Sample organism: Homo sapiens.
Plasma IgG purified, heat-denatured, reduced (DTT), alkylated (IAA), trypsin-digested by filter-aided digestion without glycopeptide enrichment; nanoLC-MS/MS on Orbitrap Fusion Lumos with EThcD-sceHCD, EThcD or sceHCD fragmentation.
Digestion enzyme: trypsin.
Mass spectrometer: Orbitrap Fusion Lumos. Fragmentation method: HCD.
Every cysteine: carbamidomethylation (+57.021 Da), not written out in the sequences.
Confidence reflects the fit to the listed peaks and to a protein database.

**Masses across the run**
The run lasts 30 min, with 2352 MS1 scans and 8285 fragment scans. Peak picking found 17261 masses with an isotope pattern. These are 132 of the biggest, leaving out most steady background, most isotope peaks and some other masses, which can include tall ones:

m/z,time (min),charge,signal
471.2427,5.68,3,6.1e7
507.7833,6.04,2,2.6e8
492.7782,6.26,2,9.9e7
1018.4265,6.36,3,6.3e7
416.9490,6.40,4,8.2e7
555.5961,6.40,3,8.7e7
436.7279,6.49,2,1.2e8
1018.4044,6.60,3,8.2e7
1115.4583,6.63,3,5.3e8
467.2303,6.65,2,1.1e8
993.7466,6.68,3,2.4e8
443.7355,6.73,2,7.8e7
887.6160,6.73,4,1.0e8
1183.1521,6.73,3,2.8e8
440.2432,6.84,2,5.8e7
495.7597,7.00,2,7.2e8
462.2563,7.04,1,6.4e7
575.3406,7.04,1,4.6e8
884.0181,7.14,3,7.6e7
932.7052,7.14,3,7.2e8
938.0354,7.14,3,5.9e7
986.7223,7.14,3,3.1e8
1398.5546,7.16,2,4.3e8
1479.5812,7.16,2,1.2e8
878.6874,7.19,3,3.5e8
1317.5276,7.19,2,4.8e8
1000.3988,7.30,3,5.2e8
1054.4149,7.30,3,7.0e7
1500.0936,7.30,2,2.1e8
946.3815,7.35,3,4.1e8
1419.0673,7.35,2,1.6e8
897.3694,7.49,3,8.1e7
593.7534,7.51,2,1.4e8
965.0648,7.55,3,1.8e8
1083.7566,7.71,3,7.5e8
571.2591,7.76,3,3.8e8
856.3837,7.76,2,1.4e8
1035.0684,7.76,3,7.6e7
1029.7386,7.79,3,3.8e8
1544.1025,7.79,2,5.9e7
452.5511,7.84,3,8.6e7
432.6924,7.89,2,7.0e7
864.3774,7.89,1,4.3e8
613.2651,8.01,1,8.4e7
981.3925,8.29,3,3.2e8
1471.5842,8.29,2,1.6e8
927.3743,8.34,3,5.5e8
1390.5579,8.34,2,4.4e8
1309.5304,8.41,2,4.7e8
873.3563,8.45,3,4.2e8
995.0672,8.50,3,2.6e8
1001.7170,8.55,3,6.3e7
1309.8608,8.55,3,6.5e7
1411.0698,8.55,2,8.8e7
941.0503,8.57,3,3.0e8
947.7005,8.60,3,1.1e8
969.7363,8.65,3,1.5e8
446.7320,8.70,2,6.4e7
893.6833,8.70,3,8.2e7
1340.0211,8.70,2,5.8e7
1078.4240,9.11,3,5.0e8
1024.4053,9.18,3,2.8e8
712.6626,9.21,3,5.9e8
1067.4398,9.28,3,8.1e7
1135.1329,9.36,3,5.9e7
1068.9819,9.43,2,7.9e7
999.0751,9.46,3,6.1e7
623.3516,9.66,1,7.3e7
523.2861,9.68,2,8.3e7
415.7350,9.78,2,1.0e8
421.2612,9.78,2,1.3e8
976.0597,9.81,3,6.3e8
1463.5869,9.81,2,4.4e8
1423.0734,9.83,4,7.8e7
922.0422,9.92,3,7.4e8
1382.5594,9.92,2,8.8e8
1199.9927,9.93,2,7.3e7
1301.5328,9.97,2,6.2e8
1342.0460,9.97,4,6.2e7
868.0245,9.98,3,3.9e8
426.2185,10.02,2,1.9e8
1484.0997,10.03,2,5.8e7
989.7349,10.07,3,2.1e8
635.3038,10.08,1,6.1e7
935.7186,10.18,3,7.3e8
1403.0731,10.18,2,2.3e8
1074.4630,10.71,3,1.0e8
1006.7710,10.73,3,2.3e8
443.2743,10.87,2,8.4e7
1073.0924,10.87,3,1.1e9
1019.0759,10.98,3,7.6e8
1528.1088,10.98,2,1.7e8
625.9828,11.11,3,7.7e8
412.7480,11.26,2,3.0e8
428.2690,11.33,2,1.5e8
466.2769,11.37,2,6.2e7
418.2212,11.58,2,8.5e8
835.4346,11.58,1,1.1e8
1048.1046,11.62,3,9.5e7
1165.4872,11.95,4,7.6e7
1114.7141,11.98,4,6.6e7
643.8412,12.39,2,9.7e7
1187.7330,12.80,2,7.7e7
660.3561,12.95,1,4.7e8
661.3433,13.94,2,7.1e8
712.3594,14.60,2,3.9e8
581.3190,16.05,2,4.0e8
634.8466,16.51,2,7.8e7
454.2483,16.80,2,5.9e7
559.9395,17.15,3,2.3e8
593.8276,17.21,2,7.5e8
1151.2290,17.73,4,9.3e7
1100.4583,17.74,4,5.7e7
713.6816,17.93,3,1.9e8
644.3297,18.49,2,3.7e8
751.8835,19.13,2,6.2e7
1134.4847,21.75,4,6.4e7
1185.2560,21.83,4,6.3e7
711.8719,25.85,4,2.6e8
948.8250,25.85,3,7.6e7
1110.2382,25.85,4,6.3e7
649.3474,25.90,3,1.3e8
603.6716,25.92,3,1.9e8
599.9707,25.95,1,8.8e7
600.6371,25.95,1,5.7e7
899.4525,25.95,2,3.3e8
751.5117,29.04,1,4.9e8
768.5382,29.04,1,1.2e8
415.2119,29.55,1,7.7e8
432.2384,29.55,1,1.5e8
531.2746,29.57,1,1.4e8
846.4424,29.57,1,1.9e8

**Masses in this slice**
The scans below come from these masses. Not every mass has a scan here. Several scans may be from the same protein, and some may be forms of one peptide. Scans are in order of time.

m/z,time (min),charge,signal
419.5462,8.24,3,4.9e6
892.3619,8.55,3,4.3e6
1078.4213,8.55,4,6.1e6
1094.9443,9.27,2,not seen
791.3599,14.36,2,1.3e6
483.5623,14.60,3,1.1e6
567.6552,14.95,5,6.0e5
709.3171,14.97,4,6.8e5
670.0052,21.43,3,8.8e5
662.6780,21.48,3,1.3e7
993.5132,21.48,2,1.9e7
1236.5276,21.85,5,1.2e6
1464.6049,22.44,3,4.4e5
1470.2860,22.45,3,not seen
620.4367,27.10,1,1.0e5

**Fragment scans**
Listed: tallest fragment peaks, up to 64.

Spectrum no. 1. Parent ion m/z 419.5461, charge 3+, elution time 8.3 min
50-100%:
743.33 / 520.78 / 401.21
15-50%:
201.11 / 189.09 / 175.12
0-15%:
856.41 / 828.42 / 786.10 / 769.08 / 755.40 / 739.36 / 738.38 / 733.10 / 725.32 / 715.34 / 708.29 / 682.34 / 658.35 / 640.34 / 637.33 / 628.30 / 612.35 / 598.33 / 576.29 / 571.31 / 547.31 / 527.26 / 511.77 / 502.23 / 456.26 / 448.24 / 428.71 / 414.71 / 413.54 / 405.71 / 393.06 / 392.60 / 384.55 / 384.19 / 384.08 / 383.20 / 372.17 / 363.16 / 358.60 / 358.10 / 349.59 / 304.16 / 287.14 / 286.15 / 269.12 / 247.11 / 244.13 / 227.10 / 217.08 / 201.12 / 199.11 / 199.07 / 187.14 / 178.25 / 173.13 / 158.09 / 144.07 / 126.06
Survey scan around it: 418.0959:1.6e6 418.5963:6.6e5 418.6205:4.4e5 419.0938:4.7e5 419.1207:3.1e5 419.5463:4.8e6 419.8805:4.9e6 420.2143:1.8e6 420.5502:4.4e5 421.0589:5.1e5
Sequence: unknown

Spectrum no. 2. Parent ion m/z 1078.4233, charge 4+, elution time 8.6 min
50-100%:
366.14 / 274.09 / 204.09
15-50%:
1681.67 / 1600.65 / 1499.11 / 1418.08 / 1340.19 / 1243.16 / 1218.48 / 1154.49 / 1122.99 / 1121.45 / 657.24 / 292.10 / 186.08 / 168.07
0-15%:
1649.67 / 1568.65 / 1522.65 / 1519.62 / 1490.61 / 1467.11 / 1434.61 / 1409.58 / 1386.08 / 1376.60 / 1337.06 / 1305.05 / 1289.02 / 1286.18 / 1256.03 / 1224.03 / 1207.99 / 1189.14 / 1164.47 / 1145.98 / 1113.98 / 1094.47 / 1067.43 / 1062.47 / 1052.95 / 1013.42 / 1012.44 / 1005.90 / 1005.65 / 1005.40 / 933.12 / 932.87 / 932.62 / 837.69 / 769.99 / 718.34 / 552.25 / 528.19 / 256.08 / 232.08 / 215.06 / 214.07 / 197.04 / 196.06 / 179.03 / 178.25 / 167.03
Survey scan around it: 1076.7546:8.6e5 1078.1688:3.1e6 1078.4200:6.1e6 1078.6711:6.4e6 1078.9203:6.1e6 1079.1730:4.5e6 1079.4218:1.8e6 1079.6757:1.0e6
Sequence: none found

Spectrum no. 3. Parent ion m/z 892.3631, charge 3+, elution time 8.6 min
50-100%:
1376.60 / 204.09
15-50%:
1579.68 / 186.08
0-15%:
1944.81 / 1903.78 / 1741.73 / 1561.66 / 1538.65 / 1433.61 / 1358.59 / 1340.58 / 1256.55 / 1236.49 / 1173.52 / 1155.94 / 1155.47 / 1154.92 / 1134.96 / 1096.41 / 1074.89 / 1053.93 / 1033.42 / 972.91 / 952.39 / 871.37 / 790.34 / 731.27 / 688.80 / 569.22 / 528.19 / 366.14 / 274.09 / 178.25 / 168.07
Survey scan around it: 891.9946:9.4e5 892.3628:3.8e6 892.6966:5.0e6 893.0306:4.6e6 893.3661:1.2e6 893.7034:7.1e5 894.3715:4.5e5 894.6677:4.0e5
Sequence: unidentified

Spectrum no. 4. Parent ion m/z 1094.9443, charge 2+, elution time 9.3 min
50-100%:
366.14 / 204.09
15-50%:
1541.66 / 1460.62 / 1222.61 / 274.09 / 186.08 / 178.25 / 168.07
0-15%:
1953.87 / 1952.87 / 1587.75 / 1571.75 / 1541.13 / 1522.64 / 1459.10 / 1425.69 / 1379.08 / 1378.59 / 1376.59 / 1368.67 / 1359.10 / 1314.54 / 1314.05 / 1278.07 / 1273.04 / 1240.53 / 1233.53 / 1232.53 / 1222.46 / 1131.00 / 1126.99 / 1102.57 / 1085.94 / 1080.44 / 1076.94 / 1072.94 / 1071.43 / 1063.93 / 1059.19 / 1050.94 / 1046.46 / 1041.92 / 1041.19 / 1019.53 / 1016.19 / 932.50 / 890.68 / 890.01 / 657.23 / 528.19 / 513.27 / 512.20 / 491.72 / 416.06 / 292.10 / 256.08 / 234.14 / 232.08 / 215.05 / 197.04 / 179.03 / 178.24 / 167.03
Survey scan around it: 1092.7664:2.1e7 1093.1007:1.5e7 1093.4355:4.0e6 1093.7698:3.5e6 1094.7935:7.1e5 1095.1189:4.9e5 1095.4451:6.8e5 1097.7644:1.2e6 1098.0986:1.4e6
Sequence: unidentified

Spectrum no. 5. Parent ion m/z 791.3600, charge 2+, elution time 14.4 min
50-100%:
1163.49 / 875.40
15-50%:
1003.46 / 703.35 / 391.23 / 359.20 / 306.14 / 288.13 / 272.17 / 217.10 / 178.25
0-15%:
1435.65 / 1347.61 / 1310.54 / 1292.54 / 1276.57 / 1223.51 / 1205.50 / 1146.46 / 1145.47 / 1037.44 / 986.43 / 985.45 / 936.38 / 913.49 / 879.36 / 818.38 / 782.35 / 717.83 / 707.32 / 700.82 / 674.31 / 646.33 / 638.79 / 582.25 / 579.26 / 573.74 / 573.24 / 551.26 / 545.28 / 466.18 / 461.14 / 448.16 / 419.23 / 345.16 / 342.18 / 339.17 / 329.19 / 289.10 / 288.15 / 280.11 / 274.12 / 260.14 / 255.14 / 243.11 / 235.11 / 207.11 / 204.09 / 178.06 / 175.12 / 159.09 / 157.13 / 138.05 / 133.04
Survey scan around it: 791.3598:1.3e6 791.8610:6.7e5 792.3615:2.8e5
Sequence: FSAICQGDGTWSPR, 99%
Interpreted peaks: 175.12 y1, 272.17 y2, 359.20 y3, 545.28 y4, 646.33 y5, 703.35 y6, 818.38 y7, 875.40 y8, 1003.46 y9, 1163.49 y10, 582.25 y10^2, 1276.57 y11, 638.79 y11^2, 1347.61 y12, 674.31 y12^2, 717.83 y13^2, 235.11 b2, 306.14 b3, 419.23 b4, 579.26 b5, 707.32 b6, 879.36 b8, 936.38 b9, 1037.44 b10, 1223.51 b11, 1310.54 b12, 255.14 y2-17, 342.18 y3-17, 985.45 y9-18, 986.43 y9-17, 1145.47 y10-18, 1146.46 y10-17, 573.24 y10-18^2, 573.74 y10-17^2, 217.10 b2-18, 288.13 b3-18, 1205.50 b11-18, 1292.54 b12-18, 207.11 a2, 391.23 a4, 551.26 a5, 782.35 prec-18^2, 274.12 IC internal, 289.10 CQ internal, 345.16 AIC internal, 461.14 CQGD internal, 133.04 immonium C(cam), 159.09 immonium W

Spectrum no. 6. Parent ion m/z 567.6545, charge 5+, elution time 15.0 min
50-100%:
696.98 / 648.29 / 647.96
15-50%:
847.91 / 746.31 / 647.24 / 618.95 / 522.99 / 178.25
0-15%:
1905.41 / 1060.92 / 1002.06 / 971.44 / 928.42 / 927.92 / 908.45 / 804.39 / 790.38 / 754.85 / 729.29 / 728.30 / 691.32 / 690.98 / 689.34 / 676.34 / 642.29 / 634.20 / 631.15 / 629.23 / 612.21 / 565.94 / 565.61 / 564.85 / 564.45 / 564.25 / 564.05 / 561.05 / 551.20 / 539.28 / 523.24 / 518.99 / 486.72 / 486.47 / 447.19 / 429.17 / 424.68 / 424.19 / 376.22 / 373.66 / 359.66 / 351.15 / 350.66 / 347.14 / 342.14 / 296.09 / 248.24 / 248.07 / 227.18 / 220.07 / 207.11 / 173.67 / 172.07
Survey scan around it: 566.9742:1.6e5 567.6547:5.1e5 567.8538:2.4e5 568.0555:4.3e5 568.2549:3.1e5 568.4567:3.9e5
Sequence: W(diox)QEGNVFSCSVMHEALHNHYTQK, 85%
Interpreted peaks: 376.22 y3, 539.28 y4, 676.34 y5, 790.38 y6, 689.34 y11^2, 754.85 y12^2, 804.39 y13^2, 847.91 y14^2, 565.61 y14^3, 927.92 y15^2, 618.95 y15^3, 971.44 y16^2, 647.96 y16^3, 696.98 y17^3, 347.14 b2, 647.24 b5, 746.31 b6, 629.23 b5-18, 728.30 b6-18, 564.05 prec-18^5, 564.25 prec-17^5, 172.07 GN internal, 220.07 SC-28 internal, 248.07 SC internal, 429.17 QEGN internal, 564.45 prec-17^5 iso1, 565.94 y14^3 iso1, 648.29 y16^3 iso1, 928.42 y15^2 iso1

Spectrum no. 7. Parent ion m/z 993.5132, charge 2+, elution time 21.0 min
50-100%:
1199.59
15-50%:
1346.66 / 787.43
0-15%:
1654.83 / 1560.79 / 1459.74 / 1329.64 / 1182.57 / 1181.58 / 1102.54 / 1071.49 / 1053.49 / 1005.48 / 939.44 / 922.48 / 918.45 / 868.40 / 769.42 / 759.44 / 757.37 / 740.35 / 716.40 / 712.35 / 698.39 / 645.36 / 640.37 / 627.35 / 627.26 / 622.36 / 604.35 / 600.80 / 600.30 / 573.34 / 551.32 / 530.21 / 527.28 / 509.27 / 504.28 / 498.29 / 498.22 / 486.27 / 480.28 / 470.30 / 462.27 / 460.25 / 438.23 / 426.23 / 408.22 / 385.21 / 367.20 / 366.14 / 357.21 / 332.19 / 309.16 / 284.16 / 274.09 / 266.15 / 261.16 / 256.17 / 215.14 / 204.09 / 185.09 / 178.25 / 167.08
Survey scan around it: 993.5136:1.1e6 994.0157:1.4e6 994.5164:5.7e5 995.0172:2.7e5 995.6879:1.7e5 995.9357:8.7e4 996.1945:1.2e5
Sequence: AAPSVTLFPPSSEELQANK, 99%
Interpreted peaks: 261.16 y2, 332.19 y3, 460.25 y4, 573.34 y5, 918.45 y8, 1005.48 y9, 1102.54 y10, 1199.59 y11, 600.30 y11^2, 1346.66 y12, 1459.74 y13, 1560.79 y14, 922.48 y17^2, 426.23 b5, 527.28 b6, 640.37 b7, 787.43 b8, 1654.83 b16, 1181.58 y11-18, 1182.57 y11-17, 1329.64 y12-17, 309.16 b4-18, 408.22 b5-18, 509.27 b6-18, 622.36 b7-18, 769.42 b8-18, 759.44 a8, 167.08 PS-18 internal, 185.09 PS internal, 215.14 TL internal, 266.15 PSV-18 internal, 284.16 PSV internal, 385.21 PSVT internal, 498.22 PPSSE internal, 498.29 PSVTL internal, 530.21 PSSEE internal, 627.26 PPSSEE internal, 645.36 PSVTLF internal, 600.80 y11^2 iso1

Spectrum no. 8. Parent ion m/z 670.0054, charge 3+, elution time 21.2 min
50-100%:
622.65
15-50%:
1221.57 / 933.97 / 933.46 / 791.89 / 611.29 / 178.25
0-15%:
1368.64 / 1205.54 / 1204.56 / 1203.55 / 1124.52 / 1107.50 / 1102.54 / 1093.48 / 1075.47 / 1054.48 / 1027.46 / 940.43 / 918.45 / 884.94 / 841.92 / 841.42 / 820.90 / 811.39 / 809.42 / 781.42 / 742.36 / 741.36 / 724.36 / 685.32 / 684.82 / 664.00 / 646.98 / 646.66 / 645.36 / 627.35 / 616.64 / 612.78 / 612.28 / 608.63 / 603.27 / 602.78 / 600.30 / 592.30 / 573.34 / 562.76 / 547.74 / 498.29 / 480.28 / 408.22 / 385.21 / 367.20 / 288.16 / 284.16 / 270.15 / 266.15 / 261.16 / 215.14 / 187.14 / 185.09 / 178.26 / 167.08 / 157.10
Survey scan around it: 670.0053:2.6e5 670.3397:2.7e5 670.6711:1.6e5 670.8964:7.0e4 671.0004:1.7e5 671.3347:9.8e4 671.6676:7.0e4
Relative to scan 7, the neutral mass is about 21.98 Da heavier. Recurring here: scan 7's y2 and y5. Moved by the same mass, divided by the ion's charge: that scan's y8 to 940.43, y9 to 1027.46, y10 to 1124.52, y11 to 1221.57, y11^2 to 611.29.
Sequence: AAPSVTLFPPSSEELQANK and a sodium ion in place of a proton (+21.982 Da), position not fixed by the fragments, 90%
Interpreted peaks: 261.16 y2, 573.34 y5, 724.36 y6, 940.43 y8, 1027.46 y9, 1124.52 y10, 562.76 y10^2, 1221.57 y11, 611.29 y11^2, 1368.64 y12, 684.82 y12^2, 741.36 y13^2, 791.89 y14^2, 841.42 y15^2, 884.94 y16^2, 933.46 y17^2, 622.65 y17^3, 1107.50 y10-17, 1203.55 y11-18, 602.78 y11-17^2, 408.22 b5-18, 664.00 prec-18^3, 266.15 PSV-18 internal, 270.15 SVT-18 internal, 284.16 PSV internal, 288.16 SVT internal, 385.21 PSVT internal, 498.29 PSVTL internal, 645.36 PSVTLF internal, 685.32 y12^2 iso1, 841.92 y15^2 iso1, 933.97 y17^2 iso1, 1204.56 y11-18 iso1

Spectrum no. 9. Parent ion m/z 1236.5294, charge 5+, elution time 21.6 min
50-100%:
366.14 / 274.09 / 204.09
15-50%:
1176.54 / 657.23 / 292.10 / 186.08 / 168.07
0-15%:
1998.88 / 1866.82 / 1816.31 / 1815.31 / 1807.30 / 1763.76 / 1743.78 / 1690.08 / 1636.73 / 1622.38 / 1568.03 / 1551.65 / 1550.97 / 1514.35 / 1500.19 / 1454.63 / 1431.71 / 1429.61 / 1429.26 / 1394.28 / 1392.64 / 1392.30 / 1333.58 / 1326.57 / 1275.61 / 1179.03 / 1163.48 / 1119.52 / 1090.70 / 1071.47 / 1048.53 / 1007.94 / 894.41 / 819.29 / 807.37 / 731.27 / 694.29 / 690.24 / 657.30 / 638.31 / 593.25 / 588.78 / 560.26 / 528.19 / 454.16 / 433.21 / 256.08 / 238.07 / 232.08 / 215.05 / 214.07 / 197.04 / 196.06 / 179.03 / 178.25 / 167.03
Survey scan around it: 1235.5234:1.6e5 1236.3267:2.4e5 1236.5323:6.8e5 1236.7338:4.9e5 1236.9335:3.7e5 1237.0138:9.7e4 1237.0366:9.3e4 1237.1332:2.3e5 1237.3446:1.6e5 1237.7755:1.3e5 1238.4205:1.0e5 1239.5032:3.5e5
Sequence: LSVDKDQYVEPEN(HexNAc4Hex5NeuAc2)VTIQCDSGYGVVGPQSITCSGNR picked at isotope +2, 90%
Interpreted peaks: 433.21 y4, 593.25 y5, 694.29 y6, 807.37 y7, 894.41 y8, 1119.52 y10, 560.26 y10^2, 1176.54 y11, 588.78 y11^2, 1275.61 y12, 638.31 y12^2, 1431.71 y14, 1071.47 y20^2, 1048.53 b9, 168.07 oxonium HexNAc-2H2O, 186.08 oxonium HexNAc-H2O, 204.09 oxonium HexNAc, 274.09 oxonium NeuAc-H2O, 292.10 oxonium NeuAc, 366.14 oxonium HexHexNAc, 528.19 oxonium Hex2HexNAc, 657.23 oxonium HexHexNAcNeuAc, 1392.30 Y1^3, 1568.03 Y4^3, 1392.64 Y1^3 iso1

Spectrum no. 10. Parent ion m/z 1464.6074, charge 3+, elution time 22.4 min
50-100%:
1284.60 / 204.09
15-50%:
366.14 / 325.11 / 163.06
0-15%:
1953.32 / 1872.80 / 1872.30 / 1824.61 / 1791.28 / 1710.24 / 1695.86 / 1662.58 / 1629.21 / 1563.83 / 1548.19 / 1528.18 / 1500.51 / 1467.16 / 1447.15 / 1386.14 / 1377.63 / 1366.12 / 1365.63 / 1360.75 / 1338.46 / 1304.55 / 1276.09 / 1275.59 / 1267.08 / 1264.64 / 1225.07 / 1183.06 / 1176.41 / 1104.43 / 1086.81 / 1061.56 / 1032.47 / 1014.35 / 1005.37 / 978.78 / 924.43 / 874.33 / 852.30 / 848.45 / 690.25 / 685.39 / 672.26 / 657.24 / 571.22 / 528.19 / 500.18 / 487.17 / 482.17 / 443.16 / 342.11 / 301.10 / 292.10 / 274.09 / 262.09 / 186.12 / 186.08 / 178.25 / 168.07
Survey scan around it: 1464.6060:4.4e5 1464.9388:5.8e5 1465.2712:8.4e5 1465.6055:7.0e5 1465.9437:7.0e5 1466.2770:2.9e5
Sequence: STGKPTLYNVSLVMSDTAGTCY, glycosylated (about 2027 Da of glycan, composition uncertain), 90%
Interpreted peaks: 342.11 y2, 443.16 y3, 500.18 y4, 571.22 y5, 672.26 y6, 874.33 y8, 1005.37 y9, 1104.43 y10, 1304.55 y12, 685.39 b7, 848.45 b8, 1061.56 b10, 1360.75 b13, 482.17 y4-18, 168.07 oxonium HexNAc-2H2O, 186.08 oxonium HexNAc-H2O, 204.09 oxonium HexNAc, 366.14 oxonium HexHexNAc, 528.19 oxonium Hex2HexNAc, 924.43 Y2^3, 1032.47 Y4^3, 1183.06 Y0^2, 1284.60 Y1^2, 1386.14 Y2^2, 1467.16 Y3^2, 1548.19 Y4^2, 1629.21 Y5^2, 186.12 GK internal, 262.09 TC internal

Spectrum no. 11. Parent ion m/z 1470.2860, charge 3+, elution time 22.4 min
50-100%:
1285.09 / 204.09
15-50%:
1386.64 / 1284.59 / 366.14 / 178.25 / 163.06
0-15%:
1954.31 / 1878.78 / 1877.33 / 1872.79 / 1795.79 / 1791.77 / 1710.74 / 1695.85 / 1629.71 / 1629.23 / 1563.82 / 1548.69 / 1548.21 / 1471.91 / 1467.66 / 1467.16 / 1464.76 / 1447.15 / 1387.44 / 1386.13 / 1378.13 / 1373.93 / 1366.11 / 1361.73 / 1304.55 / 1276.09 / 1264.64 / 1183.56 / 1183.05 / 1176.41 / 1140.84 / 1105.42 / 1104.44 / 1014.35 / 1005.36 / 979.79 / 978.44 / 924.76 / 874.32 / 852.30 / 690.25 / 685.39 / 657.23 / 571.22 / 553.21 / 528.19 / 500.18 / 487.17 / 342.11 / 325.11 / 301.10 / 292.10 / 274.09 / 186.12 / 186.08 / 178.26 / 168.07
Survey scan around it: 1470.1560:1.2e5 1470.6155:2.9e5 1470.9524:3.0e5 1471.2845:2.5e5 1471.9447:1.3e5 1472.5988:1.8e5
Sequence: STGKPTLYN(HexNAc4Hex4NeuAc2)VSLVMSDTAGTCY picked at isotope +1, 90%
Interpreted peaks: 342.11 y2, 500.18 y4, 571.22 y5, 874.32 y8, 1005.36 y9, 1104.44 y10, 1304.55 y12, 685.39 b7, 553.21 y5-18, 168.07 oxonium HexNAc-2H2O, 186.08 oxonium HexNAc-H2O, 204.09 oxonium HexNAc, 274.09 oxonium NeuAc-H2O, 292.10 oxonium NeuAc, 366.14 oxonium HexHexNAc, 528.19 oxonium Hex2HexNAc, 657.23 oxonium HexHexNAcNeuAc, 978.44 Y3^3, 1183.05 Y0^2, 1284.59 Y1^2, 1386.13 Y2^2, 1467.16 Y3^2, 1548.21 Y4^2, 1629.23 Y5^2, 186.12 GK internal, 1183.56 Y0^2 iso1, 1285.09 Y1^2 iso1, 1386.64 Y2^2 iso1, 1467.66 Y3^2 iso1

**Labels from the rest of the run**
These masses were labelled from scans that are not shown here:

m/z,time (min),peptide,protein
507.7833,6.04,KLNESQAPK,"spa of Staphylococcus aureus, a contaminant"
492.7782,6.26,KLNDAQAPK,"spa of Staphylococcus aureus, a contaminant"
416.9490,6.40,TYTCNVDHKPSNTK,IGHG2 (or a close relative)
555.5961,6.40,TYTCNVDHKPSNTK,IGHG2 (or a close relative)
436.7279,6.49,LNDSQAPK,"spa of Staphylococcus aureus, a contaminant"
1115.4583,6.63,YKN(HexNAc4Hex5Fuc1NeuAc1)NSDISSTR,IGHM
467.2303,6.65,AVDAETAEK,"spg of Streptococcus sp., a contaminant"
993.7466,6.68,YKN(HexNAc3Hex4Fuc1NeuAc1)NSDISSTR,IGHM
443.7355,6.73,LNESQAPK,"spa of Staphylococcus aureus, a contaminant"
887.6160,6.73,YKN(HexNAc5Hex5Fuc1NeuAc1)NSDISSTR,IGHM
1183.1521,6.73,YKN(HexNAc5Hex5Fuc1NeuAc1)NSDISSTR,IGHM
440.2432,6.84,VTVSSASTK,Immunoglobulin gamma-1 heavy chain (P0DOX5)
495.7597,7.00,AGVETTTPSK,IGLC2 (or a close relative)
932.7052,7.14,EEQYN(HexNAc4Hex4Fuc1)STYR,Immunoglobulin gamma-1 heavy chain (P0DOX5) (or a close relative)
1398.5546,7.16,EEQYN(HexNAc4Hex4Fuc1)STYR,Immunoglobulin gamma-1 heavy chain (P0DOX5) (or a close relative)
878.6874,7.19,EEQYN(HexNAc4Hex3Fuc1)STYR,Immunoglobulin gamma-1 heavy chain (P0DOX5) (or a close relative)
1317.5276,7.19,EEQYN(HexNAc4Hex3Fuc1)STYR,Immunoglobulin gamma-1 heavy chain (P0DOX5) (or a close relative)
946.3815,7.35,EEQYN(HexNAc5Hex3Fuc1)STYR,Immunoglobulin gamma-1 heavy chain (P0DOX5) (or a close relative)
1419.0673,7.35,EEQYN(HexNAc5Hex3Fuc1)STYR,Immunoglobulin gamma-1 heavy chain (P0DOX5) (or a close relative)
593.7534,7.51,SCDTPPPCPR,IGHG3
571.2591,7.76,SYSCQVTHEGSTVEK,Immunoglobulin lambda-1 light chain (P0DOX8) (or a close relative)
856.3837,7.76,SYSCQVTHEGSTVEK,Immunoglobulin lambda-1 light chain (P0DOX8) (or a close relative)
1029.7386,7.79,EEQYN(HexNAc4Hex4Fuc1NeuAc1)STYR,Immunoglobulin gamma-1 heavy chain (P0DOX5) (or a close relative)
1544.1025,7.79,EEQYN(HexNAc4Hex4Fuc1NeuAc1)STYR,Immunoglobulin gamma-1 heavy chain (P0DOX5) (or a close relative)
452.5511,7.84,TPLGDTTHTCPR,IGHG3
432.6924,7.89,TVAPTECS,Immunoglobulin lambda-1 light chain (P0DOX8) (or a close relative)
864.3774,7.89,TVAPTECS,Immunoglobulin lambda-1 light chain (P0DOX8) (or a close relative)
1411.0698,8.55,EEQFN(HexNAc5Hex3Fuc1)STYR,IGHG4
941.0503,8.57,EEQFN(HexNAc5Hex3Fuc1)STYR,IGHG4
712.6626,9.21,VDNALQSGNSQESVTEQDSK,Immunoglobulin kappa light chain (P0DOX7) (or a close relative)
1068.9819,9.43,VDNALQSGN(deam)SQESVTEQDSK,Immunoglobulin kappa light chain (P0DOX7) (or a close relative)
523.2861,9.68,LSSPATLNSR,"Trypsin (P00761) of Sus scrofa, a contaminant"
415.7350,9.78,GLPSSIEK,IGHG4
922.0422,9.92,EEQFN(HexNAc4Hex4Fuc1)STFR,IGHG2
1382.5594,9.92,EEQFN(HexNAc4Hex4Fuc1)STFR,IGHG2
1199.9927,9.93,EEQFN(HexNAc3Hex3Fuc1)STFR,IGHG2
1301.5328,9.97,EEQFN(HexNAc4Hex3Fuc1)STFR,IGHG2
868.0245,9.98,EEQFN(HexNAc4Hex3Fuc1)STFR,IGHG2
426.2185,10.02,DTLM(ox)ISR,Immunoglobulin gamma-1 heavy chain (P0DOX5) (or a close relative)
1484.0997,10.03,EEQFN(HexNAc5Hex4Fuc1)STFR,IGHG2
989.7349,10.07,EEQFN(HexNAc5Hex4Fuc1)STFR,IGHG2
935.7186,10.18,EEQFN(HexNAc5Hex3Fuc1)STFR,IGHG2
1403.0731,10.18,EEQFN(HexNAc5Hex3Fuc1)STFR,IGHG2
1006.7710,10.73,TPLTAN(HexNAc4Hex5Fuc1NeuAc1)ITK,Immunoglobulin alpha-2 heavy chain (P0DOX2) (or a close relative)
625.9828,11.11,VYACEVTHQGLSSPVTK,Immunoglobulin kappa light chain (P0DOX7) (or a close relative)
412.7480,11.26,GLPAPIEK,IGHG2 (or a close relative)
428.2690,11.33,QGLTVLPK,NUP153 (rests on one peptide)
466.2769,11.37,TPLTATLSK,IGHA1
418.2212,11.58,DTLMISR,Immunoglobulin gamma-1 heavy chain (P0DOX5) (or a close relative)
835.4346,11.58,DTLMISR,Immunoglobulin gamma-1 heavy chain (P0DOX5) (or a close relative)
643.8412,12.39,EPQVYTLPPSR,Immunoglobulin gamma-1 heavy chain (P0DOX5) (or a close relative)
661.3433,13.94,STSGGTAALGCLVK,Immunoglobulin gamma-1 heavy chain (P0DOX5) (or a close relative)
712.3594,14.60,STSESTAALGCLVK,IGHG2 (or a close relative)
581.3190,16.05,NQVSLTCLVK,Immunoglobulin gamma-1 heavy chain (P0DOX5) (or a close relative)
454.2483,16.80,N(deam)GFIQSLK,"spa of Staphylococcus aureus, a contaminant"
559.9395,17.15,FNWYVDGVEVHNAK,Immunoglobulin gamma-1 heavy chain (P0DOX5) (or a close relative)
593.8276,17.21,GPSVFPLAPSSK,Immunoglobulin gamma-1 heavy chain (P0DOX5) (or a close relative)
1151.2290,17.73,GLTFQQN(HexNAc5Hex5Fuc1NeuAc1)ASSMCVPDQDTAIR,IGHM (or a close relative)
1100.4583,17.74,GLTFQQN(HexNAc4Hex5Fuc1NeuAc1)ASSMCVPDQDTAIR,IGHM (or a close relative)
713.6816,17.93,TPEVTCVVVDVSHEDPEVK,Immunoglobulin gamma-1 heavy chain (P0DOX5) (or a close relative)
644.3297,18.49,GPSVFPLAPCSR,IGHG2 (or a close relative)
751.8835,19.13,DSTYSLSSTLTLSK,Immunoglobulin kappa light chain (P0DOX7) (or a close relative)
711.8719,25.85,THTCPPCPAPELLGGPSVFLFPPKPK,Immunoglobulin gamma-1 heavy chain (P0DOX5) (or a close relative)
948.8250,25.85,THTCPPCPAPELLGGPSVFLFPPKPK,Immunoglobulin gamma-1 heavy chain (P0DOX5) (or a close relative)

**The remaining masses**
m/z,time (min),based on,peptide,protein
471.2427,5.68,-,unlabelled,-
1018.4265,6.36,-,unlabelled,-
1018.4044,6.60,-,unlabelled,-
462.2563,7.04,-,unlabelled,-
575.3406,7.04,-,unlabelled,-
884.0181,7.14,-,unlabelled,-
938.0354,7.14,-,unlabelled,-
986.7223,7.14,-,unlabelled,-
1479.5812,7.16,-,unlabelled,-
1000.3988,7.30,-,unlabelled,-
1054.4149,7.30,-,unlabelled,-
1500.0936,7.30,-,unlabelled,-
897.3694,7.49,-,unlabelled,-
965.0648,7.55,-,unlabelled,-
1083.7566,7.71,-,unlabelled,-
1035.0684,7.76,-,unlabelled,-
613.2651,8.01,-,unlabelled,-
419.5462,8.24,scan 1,unlabelled,-
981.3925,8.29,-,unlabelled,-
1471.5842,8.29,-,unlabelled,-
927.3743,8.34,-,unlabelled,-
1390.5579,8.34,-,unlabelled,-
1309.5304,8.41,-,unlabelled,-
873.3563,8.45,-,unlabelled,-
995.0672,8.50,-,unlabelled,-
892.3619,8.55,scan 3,unlabelled,-
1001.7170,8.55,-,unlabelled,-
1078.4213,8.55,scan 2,unlabelled,-
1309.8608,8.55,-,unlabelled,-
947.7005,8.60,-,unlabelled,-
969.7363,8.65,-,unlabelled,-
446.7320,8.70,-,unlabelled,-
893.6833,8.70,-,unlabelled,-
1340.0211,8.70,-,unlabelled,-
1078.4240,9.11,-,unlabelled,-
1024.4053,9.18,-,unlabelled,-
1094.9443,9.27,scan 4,unlabelled,-
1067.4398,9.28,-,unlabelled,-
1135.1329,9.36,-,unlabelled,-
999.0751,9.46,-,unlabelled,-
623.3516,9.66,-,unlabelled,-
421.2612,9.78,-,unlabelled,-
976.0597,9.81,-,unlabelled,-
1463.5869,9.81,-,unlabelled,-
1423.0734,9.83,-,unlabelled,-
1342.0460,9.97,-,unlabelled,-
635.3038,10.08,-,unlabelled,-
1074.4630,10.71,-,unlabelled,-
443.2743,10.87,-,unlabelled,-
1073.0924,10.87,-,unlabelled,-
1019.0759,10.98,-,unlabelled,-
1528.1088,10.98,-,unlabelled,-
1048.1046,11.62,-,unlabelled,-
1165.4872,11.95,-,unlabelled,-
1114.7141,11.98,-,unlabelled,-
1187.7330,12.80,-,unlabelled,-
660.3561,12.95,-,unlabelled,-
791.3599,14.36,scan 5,FSAICQGDGTWSPR,C4BPA
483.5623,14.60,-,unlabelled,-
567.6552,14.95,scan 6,W(diox)QEGNVFSCSVMHEALHNHYTQK,IGHG4
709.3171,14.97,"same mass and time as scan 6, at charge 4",W(diox)QEGNVFSCSVMHEALHNHYTQK,IGHG4
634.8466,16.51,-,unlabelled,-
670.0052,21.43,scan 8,AAPSVTLFPPSSEELQANK with a sodium ion in place of a proton (+21.982 Da) (unlocalised),IGLC2 (or a close relative)
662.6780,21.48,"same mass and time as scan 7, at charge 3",AAPSVTLFPPSSEELQANK,IGLC2 (or a close relative)
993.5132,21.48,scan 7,AAPSVTLFPPSSEELQANK,IGLC2 (or a close relative)
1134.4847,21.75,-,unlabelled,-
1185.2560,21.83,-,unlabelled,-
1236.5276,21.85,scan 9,LSVDKDQYVEPEN(HexNAc4Hex5NeuAc2)VTIQCDSGYGVVGPQSITCSGNR picked at isotope +2,C4BPA
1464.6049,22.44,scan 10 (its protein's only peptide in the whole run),STGKPTLYNVSLVMSDTAGTCY plus an N-glycan near 2027 Da; its composition is open,Immunoglobulin mu heavy chain (P0DOX6) (rests on one peptide)
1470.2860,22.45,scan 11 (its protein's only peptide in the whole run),STGKPTLYN(HexNAc4Hex4NeuAc2)VSLVMSDTAGTCY picked at isotope +1,Immunoglobulin mu heavy chain (P0DOX6) (rests on one peptide)
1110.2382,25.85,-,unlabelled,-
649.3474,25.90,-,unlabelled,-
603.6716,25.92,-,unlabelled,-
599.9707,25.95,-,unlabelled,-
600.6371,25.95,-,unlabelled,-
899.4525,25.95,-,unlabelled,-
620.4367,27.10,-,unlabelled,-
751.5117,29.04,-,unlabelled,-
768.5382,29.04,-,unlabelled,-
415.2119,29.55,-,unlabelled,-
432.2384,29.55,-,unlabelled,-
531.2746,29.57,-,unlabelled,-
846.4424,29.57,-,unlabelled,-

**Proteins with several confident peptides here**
- Scans 5 and 9: 2 peptides of C4b-binding protein alpha chain (C4BPA, P04003). These scans cover residues 405-418 and 494-529 of its 597 residues.